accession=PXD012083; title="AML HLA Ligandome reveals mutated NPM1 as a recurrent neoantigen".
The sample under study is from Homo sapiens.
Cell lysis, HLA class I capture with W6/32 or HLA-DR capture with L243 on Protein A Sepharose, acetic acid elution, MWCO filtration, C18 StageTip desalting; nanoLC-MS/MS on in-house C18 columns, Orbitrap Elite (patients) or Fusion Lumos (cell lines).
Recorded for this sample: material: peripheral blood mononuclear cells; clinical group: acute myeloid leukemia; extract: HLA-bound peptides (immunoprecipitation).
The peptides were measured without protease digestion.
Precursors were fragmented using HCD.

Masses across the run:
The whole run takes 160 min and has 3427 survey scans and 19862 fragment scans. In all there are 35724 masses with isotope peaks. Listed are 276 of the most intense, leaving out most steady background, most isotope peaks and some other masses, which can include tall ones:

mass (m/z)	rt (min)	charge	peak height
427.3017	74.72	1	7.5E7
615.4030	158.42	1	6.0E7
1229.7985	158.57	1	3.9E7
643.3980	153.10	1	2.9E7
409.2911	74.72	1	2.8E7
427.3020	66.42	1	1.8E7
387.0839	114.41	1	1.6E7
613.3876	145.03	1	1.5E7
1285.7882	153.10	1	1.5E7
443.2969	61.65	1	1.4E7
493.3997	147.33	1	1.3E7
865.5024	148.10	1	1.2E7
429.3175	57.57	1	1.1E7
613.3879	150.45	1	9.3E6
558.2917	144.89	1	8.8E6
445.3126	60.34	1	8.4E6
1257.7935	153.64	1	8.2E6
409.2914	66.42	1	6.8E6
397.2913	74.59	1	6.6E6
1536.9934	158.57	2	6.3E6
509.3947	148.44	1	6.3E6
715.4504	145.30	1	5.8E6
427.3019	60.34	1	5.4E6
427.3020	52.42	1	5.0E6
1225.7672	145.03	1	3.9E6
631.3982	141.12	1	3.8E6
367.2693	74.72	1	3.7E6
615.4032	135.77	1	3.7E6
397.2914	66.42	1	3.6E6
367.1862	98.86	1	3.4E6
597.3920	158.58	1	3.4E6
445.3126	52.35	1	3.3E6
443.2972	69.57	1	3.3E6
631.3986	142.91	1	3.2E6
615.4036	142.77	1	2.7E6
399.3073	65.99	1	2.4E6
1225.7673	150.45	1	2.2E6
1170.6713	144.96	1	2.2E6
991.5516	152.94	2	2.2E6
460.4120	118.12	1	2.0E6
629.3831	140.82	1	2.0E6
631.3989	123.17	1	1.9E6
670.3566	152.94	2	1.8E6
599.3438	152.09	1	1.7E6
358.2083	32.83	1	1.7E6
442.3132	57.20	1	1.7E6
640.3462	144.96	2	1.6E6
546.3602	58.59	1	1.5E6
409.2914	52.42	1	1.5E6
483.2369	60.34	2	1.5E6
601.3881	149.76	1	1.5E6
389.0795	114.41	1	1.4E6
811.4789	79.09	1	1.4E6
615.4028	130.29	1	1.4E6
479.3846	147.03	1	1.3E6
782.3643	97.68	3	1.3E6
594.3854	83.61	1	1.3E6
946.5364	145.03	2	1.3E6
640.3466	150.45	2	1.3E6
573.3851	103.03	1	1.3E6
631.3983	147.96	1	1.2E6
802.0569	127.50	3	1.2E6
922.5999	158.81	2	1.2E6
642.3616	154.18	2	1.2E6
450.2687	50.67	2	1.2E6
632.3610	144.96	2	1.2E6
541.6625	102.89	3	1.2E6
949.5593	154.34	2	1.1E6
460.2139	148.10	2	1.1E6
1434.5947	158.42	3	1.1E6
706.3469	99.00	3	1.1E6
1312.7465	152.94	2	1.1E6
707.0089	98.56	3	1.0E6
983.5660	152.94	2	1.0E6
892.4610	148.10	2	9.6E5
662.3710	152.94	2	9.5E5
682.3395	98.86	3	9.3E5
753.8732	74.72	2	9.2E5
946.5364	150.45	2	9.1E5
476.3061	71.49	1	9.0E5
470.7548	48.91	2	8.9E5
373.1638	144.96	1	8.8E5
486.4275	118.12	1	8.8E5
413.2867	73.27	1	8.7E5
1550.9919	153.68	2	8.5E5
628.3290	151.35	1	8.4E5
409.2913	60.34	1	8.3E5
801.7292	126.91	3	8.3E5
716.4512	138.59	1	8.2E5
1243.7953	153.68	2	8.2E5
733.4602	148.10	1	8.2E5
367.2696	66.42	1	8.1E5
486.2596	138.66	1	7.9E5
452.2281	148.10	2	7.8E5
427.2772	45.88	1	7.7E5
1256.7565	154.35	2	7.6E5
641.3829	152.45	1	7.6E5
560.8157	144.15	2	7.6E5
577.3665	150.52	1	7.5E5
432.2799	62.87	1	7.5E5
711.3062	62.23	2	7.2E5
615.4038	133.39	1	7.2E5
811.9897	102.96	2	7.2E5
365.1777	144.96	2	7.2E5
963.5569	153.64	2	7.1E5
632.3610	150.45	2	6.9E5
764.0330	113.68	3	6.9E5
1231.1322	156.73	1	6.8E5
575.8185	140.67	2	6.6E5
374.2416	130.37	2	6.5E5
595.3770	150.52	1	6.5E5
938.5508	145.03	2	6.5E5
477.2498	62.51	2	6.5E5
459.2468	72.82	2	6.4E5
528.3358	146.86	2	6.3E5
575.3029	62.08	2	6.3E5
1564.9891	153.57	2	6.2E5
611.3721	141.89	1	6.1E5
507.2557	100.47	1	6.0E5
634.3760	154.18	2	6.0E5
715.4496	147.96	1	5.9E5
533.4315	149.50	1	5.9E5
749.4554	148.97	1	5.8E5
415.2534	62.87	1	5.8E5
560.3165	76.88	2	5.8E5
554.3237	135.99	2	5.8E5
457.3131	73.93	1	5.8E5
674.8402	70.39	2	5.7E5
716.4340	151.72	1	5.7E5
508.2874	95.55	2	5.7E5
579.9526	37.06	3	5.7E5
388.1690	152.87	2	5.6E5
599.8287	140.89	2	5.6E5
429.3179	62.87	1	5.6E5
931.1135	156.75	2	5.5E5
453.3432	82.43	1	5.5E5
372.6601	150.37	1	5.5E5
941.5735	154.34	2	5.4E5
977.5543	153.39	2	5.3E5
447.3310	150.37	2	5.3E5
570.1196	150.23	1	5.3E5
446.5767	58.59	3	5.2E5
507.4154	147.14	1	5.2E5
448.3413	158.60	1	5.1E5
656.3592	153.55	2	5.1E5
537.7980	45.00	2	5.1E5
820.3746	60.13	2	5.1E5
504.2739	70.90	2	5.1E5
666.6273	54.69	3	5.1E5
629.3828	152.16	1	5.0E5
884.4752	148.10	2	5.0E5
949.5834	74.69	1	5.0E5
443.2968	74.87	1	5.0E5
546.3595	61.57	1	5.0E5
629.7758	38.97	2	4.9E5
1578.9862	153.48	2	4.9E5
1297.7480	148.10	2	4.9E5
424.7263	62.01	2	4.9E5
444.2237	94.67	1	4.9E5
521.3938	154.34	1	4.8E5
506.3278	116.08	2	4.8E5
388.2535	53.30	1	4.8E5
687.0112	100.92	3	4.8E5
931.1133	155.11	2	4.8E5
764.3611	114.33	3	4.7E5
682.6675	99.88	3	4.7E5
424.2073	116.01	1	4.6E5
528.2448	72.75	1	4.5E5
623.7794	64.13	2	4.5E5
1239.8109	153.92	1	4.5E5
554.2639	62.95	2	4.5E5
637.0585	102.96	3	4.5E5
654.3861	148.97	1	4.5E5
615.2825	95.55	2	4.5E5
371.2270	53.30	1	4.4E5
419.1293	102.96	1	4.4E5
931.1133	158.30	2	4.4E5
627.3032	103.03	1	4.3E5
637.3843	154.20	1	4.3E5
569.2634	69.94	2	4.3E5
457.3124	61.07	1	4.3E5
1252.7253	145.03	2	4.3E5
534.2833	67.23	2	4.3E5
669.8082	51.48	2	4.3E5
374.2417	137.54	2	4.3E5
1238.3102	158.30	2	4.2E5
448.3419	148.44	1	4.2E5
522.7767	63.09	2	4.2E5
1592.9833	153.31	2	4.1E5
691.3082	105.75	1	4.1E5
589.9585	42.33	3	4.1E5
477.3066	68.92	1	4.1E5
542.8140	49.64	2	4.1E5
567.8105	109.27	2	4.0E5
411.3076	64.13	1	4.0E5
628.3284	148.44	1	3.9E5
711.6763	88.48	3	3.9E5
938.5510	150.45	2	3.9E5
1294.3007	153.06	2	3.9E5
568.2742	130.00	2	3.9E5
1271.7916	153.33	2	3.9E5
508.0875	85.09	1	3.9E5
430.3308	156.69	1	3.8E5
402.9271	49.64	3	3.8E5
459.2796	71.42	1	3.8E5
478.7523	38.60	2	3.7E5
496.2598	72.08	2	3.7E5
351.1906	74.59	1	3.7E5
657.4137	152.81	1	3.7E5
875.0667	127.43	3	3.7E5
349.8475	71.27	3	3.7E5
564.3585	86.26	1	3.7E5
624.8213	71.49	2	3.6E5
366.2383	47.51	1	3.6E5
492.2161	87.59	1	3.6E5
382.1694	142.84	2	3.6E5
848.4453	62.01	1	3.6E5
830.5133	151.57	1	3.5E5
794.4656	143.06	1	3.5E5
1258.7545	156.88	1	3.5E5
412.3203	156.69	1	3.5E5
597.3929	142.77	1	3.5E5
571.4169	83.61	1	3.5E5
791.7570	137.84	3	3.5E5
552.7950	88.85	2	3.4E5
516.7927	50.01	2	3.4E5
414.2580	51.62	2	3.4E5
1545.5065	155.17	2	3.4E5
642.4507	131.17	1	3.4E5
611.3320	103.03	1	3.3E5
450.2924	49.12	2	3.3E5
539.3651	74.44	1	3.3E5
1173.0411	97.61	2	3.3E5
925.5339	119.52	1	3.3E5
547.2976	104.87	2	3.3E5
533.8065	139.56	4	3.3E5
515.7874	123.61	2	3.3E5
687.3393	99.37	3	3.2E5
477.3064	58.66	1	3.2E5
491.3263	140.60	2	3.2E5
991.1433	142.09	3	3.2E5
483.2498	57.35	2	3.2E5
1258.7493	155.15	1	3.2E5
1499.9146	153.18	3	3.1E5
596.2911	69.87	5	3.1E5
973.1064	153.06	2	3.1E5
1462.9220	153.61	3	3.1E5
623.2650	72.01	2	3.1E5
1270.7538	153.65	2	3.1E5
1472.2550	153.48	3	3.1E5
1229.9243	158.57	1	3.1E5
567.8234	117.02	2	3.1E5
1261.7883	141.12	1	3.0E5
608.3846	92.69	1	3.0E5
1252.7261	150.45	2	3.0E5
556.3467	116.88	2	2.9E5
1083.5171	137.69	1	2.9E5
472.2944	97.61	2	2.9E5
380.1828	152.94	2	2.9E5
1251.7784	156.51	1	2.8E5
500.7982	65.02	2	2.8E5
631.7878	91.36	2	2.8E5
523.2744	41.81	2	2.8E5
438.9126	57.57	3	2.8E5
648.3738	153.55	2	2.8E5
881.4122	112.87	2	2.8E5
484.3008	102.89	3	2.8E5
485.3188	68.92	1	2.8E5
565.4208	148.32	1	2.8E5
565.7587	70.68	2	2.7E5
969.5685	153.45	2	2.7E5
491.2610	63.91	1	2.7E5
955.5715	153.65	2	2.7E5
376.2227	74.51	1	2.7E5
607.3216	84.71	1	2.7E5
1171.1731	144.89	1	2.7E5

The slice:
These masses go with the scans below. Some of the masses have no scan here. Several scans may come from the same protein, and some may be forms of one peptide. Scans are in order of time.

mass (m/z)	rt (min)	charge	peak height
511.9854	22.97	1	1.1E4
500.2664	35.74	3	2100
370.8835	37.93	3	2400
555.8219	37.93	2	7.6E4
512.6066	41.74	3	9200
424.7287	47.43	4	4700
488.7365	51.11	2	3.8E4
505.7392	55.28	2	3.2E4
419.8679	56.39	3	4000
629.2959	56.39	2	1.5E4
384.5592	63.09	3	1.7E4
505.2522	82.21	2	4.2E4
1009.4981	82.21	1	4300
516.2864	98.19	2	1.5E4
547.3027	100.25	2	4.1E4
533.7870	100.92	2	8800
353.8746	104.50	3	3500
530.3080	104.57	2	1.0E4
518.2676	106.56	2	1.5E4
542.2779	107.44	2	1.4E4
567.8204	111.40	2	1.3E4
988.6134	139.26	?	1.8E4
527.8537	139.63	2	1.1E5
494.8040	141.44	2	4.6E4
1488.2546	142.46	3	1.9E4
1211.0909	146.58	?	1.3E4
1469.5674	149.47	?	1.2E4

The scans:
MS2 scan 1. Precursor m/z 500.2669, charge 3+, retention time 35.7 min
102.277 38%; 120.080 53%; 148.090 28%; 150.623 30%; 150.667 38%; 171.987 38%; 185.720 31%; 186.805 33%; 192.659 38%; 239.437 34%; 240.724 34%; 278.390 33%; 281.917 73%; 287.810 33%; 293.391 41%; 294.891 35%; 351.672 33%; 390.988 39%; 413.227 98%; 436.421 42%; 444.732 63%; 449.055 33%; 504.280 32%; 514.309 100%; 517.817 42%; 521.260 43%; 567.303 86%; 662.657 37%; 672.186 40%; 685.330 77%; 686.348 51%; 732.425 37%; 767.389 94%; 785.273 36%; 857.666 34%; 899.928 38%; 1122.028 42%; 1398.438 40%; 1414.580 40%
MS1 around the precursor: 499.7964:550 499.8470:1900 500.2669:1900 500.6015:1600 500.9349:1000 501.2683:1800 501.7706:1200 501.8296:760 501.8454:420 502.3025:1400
Annotation: y4 (514.309), y6 (732.425), b4 (413.227), b6 (567.303), b8 (767.389), imm. F (120.080)
Best hit: NRAAPGAEFAPNKR, probability 90%

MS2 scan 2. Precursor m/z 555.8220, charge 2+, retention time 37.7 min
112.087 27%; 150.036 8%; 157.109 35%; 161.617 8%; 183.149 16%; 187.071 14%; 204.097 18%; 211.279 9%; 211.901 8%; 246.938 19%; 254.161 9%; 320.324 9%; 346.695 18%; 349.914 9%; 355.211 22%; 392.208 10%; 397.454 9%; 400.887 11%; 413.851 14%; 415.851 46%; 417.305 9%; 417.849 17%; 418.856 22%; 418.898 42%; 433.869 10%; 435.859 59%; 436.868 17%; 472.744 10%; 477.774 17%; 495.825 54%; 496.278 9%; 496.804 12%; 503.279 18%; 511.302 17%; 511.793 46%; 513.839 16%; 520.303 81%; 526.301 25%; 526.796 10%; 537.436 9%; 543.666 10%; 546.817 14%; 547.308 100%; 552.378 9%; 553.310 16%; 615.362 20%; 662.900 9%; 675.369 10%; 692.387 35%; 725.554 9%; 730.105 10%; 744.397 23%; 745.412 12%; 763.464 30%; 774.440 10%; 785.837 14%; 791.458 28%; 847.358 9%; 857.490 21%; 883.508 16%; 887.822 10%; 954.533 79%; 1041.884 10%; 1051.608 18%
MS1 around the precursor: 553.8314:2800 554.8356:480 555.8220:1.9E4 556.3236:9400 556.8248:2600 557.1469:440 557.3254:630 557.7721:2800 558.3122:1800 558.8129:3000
Annotation: y2 (204.097), y6 (615.362), y7 (744.397), y8 (857.490), y9 (954.533), y9^2+ (477.774), b2 (254.161), b4 (496.278), b5 (553.310), b6^2+ (355.211), b9^2+ (511.302), y2-NH3 (187.071), b6-NH3 (692.387), b6-NH3^2+ (346.695), b7-NH3 (791.458), precursor-H2O^2+ (546.817), precursor-NH3^2+ (547.308), imm. R-NH3 (112.087)
Best hit: RPIEGRVVNA, probability 99%

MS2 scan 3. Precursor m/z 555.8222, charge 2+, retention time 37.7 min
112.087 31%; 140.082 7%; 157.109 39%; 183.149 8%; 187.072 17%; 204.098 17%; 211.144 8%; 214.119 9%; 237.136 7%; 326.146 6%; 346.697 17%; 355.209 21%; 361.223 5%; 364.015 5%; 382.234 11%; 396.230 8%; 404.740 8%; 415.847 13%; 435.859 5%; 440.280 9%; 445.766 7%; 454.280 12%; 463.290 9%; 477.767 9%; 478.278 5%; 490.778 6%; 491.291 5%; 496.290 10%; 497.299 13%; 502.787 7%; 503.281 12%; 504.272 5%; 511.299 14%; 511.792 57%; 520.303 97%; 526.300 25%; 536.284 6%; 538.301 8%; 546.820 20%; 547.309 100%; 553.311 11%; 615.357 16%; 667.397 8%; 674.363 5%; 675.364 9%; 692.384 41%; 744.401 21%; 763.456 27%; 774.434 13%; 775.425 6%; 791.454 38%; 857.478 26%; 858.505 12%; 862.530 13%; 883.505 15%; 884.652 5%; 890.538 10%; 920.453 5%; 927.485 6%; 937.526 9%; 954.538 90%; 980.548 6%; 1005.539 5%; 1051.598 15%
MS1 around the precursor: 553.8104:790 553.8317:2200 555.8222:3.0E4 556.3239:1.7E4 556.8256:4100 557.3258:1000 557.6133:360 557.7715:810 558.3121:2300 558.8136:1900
Same precursor as scan 2 and at about the same time. Shared peaks include scan 2's b6^2+, b9^2+, y2, y6, y7, y8, y9 and y9^2+.
Annotation: y2 (204.098), y6 (615.357), y7 (744.401), y8 (857.478), y9 (954.538), y9^2+ (477.767), b4 (496.290), b5 (553.311), b6^2+ (355.209), b7^2+ (404.740), b8^2+ (454.280), b9^2+ (511.299), y2-NH3 (187.072), b2-NH3 (237.136), b4-H2O (478.278), b5-NH3 (536.284), b6-NH3 (692.384), b6-NH3^2+ (346.697), b7-NH3 (791.454), b7-NH3^2+ (396.230), b8-NH3^2+ (445.766), b9-NH3^2+ (502.787), precursor-H2O^2+ (546.820), precursor-NH3^2+ (547.309), int. PI-CO (183.149), int. PI (211.144), int. VN (214.119), imm. R-NH3 (112.087)
Best hit: RPIEGRVVNA, probability 99%

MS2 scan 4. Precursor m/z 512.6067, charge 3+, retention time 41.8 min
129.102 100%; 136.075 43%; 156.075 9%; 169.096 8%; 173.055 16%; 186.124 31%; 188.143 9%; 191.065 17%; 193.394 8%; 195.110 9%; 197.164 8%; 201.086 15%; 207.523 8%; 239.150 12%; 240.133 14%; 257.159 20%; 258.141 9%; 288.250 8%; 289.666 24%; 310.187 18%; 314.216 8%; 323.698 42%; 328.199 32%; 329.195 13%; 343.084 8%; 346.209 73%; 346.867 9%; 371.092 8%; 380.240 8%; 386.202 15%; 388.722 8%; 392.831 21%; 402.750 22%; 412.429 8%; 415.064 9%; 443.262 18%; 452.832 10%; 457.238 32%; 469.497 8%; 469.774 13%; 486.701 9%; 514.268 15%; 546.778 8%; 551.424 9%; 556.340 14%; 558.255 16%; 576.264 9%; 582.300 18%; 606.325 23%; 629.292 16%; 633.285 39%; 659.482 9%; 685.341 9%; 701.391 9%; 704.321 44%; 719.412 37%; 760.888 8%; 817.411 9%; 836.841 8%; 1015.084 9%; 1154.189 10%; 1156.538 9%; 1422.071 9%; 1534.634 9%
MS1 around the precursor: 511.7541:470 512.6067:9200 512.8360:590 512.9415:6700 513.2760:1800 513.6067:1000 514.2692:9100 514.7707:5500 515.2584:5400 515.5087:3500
Annotation: y2 (191.065), y6 (576.264), y7 (633.285), y8 (704.321), y9 (817.411), b2 (186.124), b3 (314.216), b4 (443.262), b5 (606.325), b6 (719.412), y2-H2O (173.055), y6-H2O (558.255), y10-NH3^2+ (457.238), b2-NH3 (169.096), int. AGK (257.159), int. AGKA (328.199), int. GKAE (386.202), imm. Y (136.075)
Best hit: GKKEYLIAGKAEGDG, probability 99%

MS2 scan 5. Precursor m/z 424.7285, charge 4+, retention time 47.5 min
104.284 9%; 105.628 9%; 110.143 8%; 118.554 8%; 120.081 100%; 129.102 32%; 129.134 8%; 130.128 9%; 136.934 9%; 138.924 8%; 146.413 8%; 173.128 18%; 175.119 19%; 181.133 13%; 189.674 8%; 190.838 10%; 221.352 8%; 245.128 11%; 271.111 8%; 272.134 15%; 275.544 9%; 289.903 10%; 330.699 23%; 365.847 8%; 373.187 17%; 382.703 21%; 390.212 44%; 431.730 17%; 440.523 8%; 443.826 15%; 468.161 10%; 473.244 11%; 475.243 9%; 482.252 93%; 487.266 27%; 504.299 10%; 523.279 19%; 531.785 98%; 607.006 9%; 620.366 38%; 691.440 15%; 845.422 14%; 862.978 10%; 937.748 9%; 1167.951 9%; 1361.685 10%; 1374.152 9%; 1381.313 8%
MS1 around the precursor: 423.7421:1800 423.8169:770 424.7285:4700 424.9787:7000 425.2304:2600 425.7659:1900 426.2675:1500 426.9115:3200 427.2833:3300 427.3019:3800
Annotation: y1 (175.119), y5^2+ (330.699), y7^2+ (431.730), y8^2+ (482.252), y9^2+ (531.785), b3 (390.212), b4 (487.266), y2-NH3 (272.134), y7-NH3 (845.422), y8-H2O^2+ (473.244), b3-NH3 (373.187), int. PF (245.128), imm. F (120.081)
Best hit: KFNPFVTSDRSKNR, probability 99%

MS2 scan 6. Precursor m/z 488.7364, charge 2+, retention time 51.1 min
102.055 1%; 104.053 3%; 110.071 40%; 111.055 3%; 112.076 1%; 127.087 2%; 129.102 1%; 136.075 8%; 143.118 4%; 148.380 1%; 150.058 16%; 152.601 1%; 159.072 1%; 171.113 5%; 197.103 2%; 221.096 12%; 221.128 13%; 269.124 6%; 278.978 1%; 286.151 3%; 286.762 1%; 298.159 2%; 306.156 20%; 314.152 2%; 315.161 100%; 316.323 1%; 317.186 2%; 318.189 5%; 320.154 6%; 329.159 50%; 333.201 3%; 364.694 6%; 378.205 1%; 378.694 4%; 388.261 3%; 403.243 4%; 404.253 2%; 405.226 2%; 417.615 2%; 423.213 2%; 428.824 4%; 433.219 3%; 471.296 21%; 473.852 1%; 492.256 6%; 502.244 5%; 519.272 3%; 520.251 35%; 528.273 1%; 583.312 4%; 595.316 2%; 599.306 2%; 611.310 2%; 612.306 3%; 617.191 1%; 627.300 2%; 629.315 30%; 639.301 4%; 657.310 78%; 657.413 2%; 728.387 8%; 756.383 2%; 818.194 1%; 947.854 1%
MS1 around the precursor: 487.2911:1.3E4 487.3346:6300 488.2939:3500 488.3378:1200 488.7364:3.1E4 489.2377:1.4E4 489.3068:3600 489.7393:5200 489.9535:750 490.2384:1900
Annotation: y1 (150.058), y2 (221.096), b2 (286.151), b3 (433.219), b4 (520.251), b5 (657.310), b5^2+ (329.159), b6 (756.383), b6^2+ (378.694), b2-NH3 (269.124), b4-H2O (502.244), b5-H2O (639.301), b5-H2O^2+ (320.154), a1 (102.055), a3 (405.226), a4 (492.256), a5 (629.315), a6 (728.387), int. VA-CO (143.118), int. VA (171.113), imm. M (104.053), imm. H (110.071)
Best hit: ERFSHVAM, probability 99%

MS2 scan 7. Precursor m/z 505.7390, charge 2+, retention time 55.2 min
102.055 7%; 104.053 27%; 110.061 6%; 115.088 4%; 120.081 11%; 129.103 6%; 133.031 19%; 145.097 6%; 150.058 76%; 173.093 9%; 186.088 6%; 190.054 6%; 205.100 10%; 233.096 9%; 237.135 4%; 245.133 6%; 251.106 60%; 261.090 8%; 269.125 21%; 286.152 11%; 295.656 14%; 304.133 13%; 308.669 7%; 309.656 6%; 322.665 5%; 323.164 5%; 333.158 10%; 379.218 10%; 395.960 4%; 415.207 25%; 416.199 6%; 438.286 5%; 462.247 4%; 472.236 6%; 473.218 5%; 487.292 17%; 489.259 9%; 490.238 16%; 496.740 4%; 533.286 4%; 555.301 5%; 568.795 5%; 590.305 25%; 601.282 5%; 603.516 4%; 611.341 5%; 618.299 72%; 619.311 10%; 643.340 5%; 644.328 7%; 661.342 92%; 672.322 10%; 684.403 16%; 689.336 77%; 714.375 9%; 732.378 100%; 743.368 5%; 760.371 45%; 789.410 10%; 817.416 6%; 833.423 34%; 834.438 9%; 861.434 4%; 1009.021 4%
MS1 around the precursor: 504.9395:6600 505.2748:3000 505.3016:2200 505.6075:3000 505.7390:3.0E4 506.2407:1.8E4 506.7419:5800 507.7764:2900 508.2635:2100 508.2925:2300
Annotation: y1 (150.058), y2 (251.106), b2 (286.152), b4 (490.238), b5 (618.299), b5^2+ (309.656), b6 (689.336), b7 (760.371), b8 (861.434), y2-H2O (233.096), y3-H2O (304.133), b2-NH3 (269.125), b3-H2O (415.207), b3-NH3 (416.199), b4-H2O (472.236), b4-NH3 (473.218), b5-NH3 (601.282), b6-NH3 (672.322), a1 (102.055), a4 (462.247), a5 (590.305), a6 (661.342), a7 (732.378), a8 (833.423), precursor-H2O^2+ (496.740), int. AT-CO (145.097), int. AT (173.093), int. GQ (186.088), int. FGQ (333.158), int. RFGQ (489.259), imm. M (104.053), imm. F (120.081)
Best hit: ERFGQAATM, probability 99%

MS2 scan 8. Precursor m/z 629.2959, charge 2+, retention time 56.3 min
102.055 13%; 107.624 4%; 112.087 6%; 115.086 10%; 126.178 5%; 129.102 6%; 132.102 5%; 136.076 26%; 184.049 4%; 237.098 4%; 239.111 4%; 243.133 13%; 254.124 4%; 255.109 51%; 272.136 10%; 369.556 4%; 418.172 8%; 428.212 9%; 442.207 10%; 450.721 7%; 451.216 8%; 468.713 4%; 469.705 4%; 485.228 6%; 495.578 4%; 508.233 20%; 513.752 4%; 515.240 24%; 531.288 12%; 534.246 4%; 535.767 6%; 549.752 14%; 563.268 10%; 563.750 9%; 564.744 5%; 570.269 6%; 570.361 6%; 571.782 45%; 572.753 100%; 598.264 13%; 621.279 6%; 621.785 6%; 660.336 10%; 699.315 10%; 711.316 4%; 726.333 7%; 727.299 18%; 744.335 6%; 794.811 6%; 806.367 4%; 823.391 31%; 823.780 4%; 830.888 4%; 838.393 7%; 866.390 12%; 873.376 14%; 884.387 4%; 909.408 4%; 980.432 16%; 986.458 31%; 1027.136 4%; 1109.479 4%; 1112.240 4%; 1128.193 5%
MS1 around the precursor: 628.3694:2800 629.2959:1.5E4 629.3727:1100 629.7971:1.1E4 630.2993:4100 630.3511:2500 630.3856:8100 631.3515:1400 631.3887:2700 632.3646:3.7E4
Annotation: y1 (132.102), y4 (531.288), y5 (660.336), y6 (823.391), y7 (986.458), y8^2+ (571.782), b2 (272.136), b4 (598.264), b5 (727.299), b6^2+ (442.207), b8^2+ (563.750), y2-H2O (243.133), y6-NH3 (806.367), y8-NH3^2+ (563.268), b2-H2O (254.124), b2-NH3 (255.109), b3-NH3 (418.172), b7-NH3 (980.432), a4 (570.269), a5 (699.315), imm. E (102.055), imm. R-NH3 (112.087), imm. Y (136.076)
Best hit: DRYYERNEL, probability 99%

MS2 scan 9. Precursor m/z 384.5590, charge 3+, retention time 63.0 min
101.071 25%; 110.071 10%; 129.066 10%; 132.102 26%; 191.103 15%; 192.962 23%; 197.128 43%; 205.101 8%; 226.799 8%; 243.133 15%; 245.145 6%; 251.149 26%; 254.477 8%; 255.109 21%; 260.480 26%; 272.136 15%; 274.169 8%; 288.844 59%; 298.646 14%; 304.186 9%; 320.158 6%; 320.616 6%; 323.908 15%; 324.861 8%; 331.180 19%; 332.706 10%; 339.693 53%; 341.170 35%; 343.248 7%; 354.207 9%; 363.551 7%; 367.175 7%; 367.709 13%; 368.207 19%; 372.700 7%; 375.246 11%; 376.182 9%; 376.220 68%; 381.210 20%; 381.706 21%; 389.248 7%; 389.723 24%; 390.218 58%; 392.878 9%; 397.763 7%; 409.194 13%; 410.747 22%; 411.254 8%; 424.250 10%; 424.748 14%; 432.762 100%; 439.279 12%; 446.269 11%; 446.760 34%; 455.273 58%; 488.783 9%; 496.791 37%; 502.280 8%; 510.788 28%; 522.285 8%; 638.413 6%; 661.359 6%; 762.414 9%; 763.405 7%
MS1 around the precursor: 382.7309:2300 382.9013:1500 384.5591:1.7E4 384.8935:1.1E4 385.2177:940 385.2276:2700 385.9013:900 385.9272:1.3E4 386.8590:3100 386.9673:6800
Annotation: y1 (132.102), b2 (272.136), b3 (409.194), b3^2+ (205.101), b5^2+ (339.693), b6^2+ (390.218), b7^2+ (446.760), b8^2+ (510.788), y2-NH3 (243.133), b2-NH3 (255.109), b5-NH3 (661.359), b5-NH3^2+ (331.180), b6-H2O^2+ (381.210), b6-NH3^2+ (381.706), b8-NH3^2+ (502.280), imm. Q (101.071), imm. H (110.071)
Best hit: DRHLRTLQI, probability 99%

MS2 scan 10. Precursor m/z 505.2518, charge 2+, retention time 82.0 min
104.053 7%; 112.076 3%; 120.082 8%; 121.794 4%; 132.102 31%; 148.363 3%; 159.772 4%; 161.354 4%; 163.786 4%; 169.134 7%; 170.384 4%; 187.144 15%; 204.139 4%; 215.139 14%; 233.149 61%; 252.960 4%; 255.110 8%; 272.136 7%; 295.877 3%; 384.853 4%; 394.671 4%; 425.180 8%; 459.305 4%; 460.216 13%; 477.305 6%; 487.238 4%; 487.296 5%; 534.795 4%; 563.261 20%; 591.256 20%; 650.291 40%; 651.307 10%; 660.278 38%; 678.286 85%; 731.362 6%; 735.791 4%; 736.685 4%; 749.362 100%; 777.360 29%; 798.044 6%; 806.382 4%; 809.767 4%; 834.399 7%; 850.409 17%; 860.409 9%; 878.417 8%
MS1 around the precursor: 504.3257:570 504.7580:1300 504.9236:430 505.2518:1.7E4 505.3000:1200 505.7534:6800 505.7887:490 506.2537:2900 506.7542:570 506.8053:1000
Annotation: y1 (132.102), y2 (233.149), b2 (272.136), b4 (460.216), b5 (591.256), b6 (678.286), b7 (777.360), b8 (878.417), y2-H2O (215.139), b2-NH3 (255.110), b6-H2O (660.278), a5 (563.261), a6 (650.291), a7 (749.362), a8 (850.409), imm. M (104.053)
Best hit: DRTSMSVTL, probability 98%

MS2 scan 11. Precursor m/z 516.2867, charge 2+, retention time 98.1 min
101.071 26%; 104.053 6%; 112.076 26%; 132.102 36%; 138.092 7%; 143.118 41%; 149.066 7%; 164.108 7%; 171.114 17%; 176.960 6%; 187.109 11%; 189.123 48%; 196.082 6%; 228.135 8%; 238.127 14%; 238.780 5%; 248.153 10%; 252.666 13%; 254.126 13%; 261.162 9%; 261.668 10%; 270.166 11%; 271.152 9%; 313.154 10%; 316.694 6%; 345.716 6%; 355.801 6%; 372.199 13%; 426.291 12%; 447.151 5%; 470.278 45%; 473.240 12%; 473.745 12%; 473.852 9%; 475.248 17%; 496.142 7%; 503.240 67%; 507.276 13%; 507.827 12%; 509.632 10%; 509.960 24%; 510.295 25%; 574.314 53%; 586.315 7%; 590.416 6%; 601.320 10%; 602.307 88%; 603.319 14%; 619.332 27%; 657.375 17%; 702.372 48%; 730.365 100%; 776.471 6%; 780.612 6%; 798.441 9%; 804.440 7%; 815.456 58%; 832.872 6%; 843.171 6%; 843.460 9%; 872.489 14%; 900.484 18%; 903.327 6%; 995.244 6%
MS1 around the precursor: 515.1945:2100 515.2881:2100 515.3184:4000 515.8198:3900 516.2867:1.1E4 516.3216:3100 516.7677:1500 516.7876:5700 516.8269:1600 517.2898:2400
Annotation: y1 (132.102), y2 (189.123), b2 (271.152), b3 (372.199), b4 (503.240), b5 (602.307), b6 (730.365), b7 (843.460), y2-H2O (171.114), b2-NH3 (254.126), a4 (475.248), a5 (574.314), a6 (702.372), a7 (815.456), precursor-H2O^2+ (507.276), imm. Q (101.071), imm. M (104.053)
Best hit: NRTMVQLGI, probability 99%

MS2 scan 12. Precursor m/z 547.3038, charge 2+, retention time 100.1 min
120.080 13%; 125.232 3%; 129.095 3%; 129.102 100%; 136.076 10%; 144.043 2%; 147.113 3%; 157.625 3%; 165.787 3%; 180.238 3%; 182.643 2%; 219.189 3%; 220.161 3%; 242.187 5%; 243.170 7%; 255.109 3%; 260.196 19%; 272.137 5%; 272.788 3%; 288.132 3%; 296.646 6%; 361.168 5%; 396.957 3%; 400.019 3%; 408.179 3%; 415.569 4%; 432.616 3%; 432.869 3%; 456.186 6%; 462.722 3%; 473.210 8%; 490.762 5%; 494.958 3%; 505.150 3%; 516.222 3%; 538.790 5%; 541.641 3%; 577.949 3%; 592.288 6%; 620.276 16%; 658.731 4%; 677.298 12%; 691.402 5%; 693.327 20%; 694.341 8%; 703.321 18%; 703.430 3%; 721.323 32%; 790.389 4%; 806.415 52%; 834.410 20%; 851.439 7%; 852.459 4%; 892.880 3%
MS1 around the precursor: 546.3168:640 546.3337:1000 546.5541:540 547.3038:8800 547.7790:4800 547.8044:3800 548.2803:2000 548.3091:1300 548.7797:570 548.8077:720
Annotation: y2 (260.196), b2 (272.137), b4 (473.210), b5 (620.276), b6 (721.323), b6^2+ (361.168), b7 (834.410), y2-H2O (242.187), y2-NH3 (243.170), y6-NH3 (691.402), b2-NH3 (255.109), b4-NH3 (456.186), b6-H2O (703.321), a5 (592.288), a6 (693.327), a7 (806.415), precursor-NH3^2+ (538.790), imm. F (120.080)
Best hit: DRNSFTLKL, probability 98%

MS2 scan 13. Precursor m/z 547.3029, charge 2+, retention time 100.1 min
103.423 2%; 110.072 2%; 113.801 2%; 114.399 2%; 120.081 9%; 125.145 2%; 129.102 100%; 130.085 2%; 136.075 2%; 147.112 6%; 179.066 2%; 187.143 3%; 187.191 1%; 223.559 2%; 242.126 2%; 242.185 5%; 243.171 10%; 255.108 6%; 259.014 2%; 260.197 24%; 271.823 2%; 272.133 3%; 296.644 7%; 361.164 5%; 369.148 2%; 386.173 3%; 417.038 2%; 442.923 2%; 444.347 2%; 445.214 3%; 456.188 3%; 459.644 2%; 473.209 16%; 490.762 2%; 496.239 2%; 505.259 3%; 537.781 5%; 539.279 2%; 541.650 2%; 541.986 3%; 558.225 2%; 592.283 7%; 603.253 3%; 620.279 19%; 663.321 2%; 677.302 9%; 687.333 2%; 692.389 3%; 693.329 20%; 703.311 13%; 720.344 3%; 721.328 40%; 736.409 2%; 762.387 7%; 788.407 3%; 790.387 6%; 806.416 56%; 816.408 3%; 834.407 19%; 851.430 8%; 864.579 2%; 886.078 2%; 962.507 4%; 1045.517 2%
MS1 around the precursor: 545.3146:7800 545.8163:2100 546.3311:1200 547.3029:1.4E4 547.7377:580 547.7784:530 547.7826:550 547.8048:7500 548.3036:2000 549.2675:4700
The same precursor as scan 12 and at about the same time. Recurring here: scan 12's b2, b4, b5, b6, b6^2+, b7 and y2.
Annotation: y2 (260.197), b2 (272.133), b3 (386.173), b4 (473.209), b5 (620.279), b6 (721.328), b6^2+ (361.164), b7 (834.407), b8 (962.507), y2-H2O (242.185), y2-NH3 (243.171), b2-NH3 (255.108), b3-NH3 (369.148), b4-NH3 (456.188), b5-NH3 (603.253), b6-H2O (703.311), b7-H2O (816.408), a4 (445.214), a5 (592.283), a6 (693.329), a7 (806.416), imm. F (120.081)
Best hit: DRNSFTLKL, probability 99%

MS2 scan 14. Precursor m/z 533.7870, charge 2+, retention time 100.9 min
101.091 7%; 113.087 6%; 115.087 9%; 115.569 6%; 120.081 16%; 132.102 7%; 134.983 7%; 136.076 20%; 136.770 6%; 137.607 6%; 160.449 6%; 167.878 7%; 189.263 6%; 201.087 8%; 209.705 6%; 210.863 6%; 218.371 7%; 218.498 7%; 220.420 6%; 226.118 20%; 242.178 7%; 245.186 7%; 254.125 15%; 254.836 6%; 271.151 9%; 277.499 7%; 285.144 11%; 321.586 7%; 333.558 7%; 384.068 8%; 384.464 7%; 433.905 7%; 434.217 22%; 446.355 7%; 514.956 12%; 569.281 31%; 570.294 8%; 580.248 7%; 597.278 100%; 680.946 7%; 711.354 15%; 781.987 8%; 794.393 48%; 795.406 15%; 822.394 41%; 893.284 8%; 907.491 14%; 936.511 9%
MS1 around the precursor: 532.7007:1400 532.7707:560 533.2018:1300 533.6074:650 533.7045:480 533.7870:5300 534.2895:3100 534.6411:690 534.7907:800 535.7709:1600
Annotation: y1 (132.102), y2 (245.186), b2 (271.151), b3 (434.217), b4 (597.278), b6 (822.394), b2-NH3 (254.125), b4-NH3 (580.248), a4 (569.281), a6 (794.393), imm. Y (136.076)
Best hit: NRYYPQIL, probability 98%

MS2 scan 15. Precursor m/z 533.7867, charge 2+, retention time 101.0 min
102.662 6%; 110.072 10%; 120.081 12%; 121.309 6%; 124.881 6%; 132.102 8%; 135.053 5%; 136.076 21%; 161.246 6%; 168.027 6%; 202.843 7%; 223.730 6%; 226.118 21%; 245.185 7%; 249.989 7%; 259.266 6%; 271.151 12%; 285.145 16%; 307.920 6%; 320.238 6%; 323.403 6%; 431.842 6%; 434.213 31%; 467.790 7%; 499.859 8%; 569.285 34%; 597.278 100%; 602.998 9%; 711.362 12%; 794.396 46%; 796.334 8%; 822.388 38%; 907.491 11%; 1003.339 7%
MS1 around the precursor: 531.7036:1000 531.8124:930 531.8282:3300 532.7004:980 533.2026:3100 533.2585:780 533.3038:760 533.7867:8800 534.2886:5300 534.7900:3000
Same precursor as scan 14 and at about the same time. The peaks in common include scan 14's b2, b3, b4, b6, y1 and y2.
Annotation: y1 (132.102), y2 (245.185), b2 (271.151), b3 (434.213), b4 (597.278), b6 (822.388), a4 (569.285), a6 (794.396), int. PQ (226.118), imm. Y (136.076)
Best hit: NRYYPQIL, probability 99%

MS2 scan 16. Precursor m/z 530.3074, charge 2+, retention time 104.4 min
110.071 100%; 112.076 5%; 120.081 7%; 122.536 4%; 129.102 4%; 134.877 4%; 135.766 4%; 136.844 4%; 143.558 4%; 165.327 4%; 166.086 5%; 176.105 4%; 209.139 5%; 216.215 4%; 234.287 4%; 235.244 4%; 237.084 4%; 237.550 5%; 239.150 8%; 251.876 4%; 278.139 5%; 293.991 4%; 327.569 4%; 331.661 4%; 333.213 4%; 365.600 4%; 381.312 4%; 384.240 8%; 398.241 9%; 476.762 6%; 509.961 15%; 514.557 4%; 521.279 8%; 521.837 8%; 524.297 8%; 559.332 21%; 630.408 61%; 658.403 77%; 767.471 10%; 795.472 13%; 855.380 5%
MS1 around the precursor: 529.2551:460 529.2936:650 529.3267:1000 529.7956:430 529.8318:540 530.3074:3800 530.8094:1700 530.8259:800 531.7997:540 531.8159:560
Annotation: y1 (166.086), b5 (559.332), b6 (658.403), b7 (795.472), b7^2+ (398.241), b2-NH3 (239.150), a6 (630.408), a7 (767.471), imm. H (110.071), imm. F (120.081)
Best hit: VRFVGVHVF, probability 90%

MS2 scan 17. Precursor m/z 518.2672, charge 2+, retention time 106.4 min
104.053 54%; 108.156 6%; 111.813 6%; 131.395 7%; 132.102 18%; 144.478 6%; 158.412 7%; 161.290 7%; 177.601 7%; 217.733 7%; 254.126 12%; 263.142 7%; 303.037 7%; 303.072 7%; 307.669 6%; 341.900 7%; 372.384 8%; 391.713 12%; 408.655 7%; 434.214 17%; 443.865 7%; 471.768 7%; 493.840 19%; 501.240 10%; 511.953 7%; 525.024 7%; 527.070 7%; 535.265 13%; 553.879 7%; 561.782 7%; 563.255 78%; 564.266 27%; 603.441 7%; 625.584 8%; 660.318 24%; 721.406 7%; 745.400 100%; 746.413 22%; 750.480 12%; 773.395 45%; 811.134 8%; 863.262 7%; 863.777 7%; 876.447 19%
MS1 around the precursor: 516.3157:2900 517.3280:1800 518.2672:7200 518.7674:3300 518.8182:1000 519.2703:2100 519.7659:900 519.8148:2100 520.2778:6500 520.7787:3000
Annotation: y1 (132.102), y2 (263.142), b3 (434.214), b4 (563.255), b5 (660.318), b6 (773.395), b2-NH3 (254.126), a4 (535.265), a6 (745.400), imm. M (104.053)
Best hit: NRYEPLML, probability 98%

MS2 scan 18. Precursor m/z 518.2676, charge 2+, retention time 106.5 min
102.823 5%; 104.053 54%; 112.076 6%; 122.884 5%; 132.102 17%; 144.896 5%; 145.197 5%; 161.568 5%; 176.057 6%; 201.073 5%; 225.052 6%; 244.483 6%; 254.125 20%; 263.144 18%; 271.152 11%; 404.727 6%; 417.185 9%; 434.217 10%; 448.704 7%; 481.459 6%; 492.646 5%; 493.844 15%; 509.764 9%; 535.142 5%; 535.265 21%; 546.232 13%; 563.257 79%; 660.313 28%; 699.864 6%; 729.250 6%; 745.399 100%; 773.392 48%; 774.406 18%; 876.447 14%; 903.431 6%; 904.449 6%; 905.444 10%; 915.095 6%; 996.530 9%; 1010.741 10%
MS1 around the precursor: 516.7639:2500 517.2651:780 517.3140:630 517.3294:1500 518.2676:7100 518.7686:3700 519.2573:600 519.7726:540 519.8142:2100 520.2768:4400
Same precursor as scan 17 and at about the same time. Recurring here: scan 17's b3, b4, b5, b6, y1 and y2.
Annotation: y1 (132.102), y2 (263.144), b2 (271.152), b3 (434.217), b4 (563.257), b5 (660.313), b6 (773.392), b7 (904.449), b2-NH3 (254.125), b3-NH3 (417.185), b4-NH3 (546.232), a4 (535.265), a6 (745.399), a7 (876.447), precursor-NH3^2+ (509.764), imm. M (104.053)
Best hit: NRYEPLML, probability 99%

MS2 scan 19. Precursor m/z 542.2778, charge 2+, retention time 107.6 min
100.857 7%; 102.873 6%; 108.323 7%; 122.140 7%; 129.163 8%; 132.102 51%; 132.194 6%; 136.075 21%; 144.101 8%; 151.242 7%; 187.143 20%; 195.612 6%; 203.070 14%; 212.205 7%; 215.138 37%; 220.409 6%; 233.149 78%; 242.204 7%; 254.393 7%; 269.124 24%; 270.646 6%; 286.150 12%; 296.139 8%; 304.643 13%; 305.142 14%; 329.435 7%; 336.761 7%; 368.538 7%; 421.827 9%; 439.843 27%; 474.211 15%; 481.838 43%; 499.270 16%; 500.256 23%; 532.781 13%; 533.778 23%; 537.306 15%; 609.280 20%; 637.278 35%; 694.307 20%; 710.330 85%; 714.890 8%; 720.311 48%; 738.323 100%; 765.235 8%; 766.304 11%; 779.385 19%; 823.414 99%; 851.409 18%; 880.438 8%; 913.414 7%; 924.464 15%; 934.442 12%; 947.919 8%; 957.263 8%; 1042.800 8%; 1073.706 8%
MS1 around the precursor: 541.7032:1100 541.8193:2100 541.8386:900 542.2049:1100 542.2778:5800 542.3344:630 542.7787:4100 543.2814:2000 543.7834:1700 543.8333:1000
Annotation: y1 (132.102), y2 (233.149), b2 (286.150), b4 (474.211), b5 (637.278), b6 (738.323), b7 (851.409), y2-H2O (215.138), b2-NH3 (269.124), b6-H2O (720.311), b8-H2O (934.442), a5 (609.280), a6 (710.330), a7 (823.414), imm. Y (136.075)
Best hit: ERMGYTITL, probability 99%

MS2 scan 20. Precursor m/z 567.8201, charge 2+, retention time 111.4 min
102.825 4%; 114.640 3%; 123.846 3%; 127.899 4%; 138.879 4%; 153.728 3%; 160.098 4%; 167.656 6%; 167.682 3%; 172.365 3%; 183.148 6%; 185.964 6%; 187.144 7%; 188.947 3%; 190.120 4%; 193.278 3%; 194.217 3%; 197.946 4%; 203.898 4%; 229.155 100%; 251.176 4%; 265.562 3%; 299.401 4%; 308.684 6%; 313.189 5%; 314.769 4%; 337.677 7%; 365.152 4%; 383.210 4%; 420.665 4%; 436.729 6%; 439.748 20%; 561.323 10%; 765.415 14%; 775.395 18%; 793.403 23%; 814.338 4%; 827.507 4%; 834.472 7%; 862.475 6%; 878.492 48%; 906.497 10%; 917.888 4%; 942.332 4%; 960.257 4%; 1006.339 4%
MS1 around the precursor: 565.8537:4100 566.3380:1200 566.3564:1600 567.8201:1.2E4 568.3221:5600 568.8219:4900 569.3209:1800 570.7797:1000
Annotation: y2 (229.155), b4 (561.323), b6 (793.403), b7 (906.497), b5-H2O^2+ (337.677), b6-H2O (775.395), a7 (878.492)
Best hit: ERFKMTIPL, probability 80%

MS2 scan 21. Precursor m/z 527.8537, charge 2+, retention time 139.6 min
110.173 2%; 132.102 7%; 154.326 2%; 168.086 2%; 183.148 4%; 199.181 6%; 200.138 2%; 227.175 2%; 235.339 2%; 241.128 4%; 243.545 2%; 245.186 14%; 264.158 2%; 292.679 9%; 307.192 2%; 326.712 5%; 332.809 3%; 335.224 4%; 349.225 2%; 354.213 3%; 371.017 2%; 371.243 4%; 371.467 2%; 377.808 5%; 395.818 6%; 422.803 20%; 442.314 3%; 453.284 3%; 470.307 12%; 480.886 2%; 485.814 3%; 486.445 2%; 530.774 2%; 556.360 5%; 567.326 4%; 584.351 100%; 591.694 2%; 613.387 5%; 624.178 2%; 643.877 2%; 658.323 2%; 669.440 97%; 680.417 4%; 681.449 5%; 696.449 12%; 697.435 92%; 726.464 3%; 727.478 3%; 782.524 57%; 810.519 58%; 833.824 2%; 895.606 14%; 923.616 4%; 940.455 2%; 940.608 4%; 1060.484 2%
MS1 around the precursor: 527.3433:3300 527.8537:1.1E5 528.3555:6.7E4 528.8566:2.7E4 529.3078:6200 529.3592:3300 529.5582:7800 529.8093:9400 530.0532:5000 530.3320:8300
Annotation: y1 (132.102), y2 (245.186), b3 (371.243), b4 (470.307), b5 (584.351), b5^2+ (292.679), b6 (697.435), b6^2+ (349.225), b7 (810.519), y2-H2O (227.175), b2-NH3 (241.128), b3-NH3 (354.213), b4-NH3 (453.284), b5-NH3 (567.326), a4 (442.314), a5 (556.360), a6 (669.440), a7 (782.524)
Best hit: TRLVNILIL, probability 99%

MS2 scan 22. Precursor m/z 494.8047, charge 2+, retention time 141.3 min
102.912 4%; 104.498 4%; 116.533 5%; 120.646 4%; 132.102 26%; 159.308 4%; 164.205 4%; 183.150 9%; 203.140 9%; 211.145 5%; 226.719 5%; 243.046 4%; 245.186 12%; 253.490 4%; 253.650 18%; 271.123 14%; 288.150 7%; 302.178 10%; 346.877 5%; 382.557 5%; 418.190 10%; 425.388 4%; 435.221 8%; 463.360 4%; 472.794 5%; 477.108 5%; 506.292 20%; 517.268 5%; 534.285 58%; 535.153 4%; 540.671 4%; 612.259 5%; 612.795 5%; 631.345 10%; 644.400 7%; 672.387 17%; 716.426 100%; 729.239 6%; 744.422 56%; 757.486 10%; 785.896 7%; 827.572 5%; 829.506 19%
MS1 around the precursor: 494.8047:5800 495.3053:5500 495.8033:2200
Annotation: y1 (132.102), y2 (245.186), b2 (288.150), b3 (435.221), b4 (534.285), b5 (631.345), b6 (744.422), b2-NH3 (271.123), b3-NH3 (418.190), b4-NH3 (517.268), a4 (506.292), a6 (716.426)
Best hit: MRFVPLIL, probability 99%

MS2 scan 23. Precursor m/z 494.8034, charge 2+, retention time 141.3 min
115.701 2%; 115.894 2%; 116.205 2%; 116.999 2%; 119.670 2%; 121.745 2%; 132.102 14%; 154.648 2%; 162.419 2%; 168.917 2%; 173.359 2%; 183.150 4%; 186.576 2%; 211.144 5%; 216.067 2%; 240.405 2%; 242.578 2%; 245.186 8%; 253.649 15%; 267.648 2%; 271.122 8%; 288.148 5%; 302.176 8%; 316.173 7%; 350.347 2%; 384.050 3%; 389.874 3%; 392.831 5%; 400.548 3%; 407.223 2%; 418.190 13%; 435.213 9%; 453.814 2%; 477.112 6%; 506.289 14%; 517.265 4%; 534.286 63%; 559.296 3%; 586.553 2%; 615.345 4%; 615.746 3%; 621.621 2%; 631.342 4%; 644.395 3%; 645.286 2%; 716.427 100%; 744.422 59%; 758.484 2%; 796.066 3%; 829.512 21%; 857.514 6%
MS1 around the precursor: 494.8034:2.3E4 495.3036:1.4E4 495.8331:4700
The same precursor as scan 22 and at about the same time. Shared peaks include scan 22's b2, b3, b4, b5, b6, y1 and y2.
Annotation: y1 (132.102), y2 (245.186), b2 (288.148), b3 (435.213), b4 (534.286), b4^2+ (267.648), b5 (631.342), b5^2+ (316.173), b6 (744.422), b7 (857.514), b2-NH3 (271.122), b3-NH3 (418.190), b4-NH3 (517.265), a3 (407.223), a4 (506.289), a6 (716.427), a7 (829.512), int. PL-CO (183.150), int. PL (211.144)
Best hit: MRFVPLIL, probability 99%

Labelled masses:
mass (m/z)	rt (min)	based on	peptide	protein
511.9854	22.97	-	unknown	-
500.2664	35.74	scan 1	NRAAPGAEFAPNKR	NONO
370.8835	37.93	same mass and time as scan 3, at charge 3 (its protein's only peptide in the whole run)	RPIEGRVVNA	LIMS1 (or a close relative) (rests on one peptide)
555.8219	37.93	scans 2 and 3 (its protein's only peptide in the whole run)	RPIEGRVVNA	LIMS1 (or a close relative) (rests on one peptide)
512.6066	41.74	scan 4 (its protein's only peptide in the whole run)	GKKEYLIAGKAEGDG	TIMP2 (rests on one peptide)
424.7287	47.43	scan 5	KFNPFVTSDRSKNR	RPL26 (or a close relative)
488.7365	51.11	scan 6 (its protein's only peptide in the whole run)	ERFSHVAM	CNOT9 (rests on one peptide)
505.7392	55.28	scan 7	ERFGQAATM	NONO
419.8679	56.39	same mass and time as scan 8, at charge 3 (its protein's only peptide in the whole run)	DRYYERNEL	RBM27 (rests on one peptide)
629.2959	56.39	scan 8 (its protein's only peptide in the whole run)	DRYYERNEL	RBM27 (rests on one peptide)
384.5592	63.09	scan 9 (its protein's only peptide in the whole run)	DRHLRTLQI	ENTR1 (rests on one peptide)
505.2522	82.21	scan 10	DRTSMSVTL	INPP4B
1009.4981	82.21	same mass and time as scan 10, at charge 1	DRTSMSVTL	INPP4B
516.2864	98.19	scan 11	NRTMVQLGI	EIF3CL (or a close relative)
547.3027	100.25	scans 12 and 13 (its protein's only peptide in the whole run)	DRNSFTLKL	HSPA4 (rests on one peptide)
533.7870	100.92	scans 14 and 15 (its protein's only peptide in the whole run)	NRYYPQIL	CARD19 (rests on one peptide)
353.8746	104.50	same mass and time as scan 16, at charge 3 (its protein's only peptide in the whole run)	VRFVGVHVF	PLPPR3 (or a close relative) (rests on one peptide)
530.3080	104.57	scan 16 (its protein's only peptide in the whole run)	VRFVGVHVF	PLPPR3 (or a close relative) (rests on one peptide)
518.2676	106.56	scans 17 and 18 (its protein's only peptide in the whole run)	NRYEPLML	VPS13D (rests on one peptide)
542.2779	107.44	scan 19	ERMGYTITL	SPG11
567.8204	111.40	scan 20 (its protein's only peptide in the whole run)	ERFKMTIPL (uncertain)	LONP2, if the peptide is right (rests on one peptide)
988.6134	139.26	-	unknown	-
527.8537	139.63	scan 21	TRLVNILIL	TRANK1
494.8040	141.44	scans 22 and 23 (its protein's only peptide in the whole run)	MRFVPLIL	UBR4 (rests on one peptide)
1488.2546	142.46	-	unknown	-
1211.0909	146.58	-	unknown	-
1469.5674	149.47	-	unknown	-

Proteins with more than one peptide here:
- Scans 1 and 7: 2 peptides of Non-POU domain-containing octamer-binding protein (NONO, Q15233). These scans cover residues 433-441 and 455-468 of its 471 residues.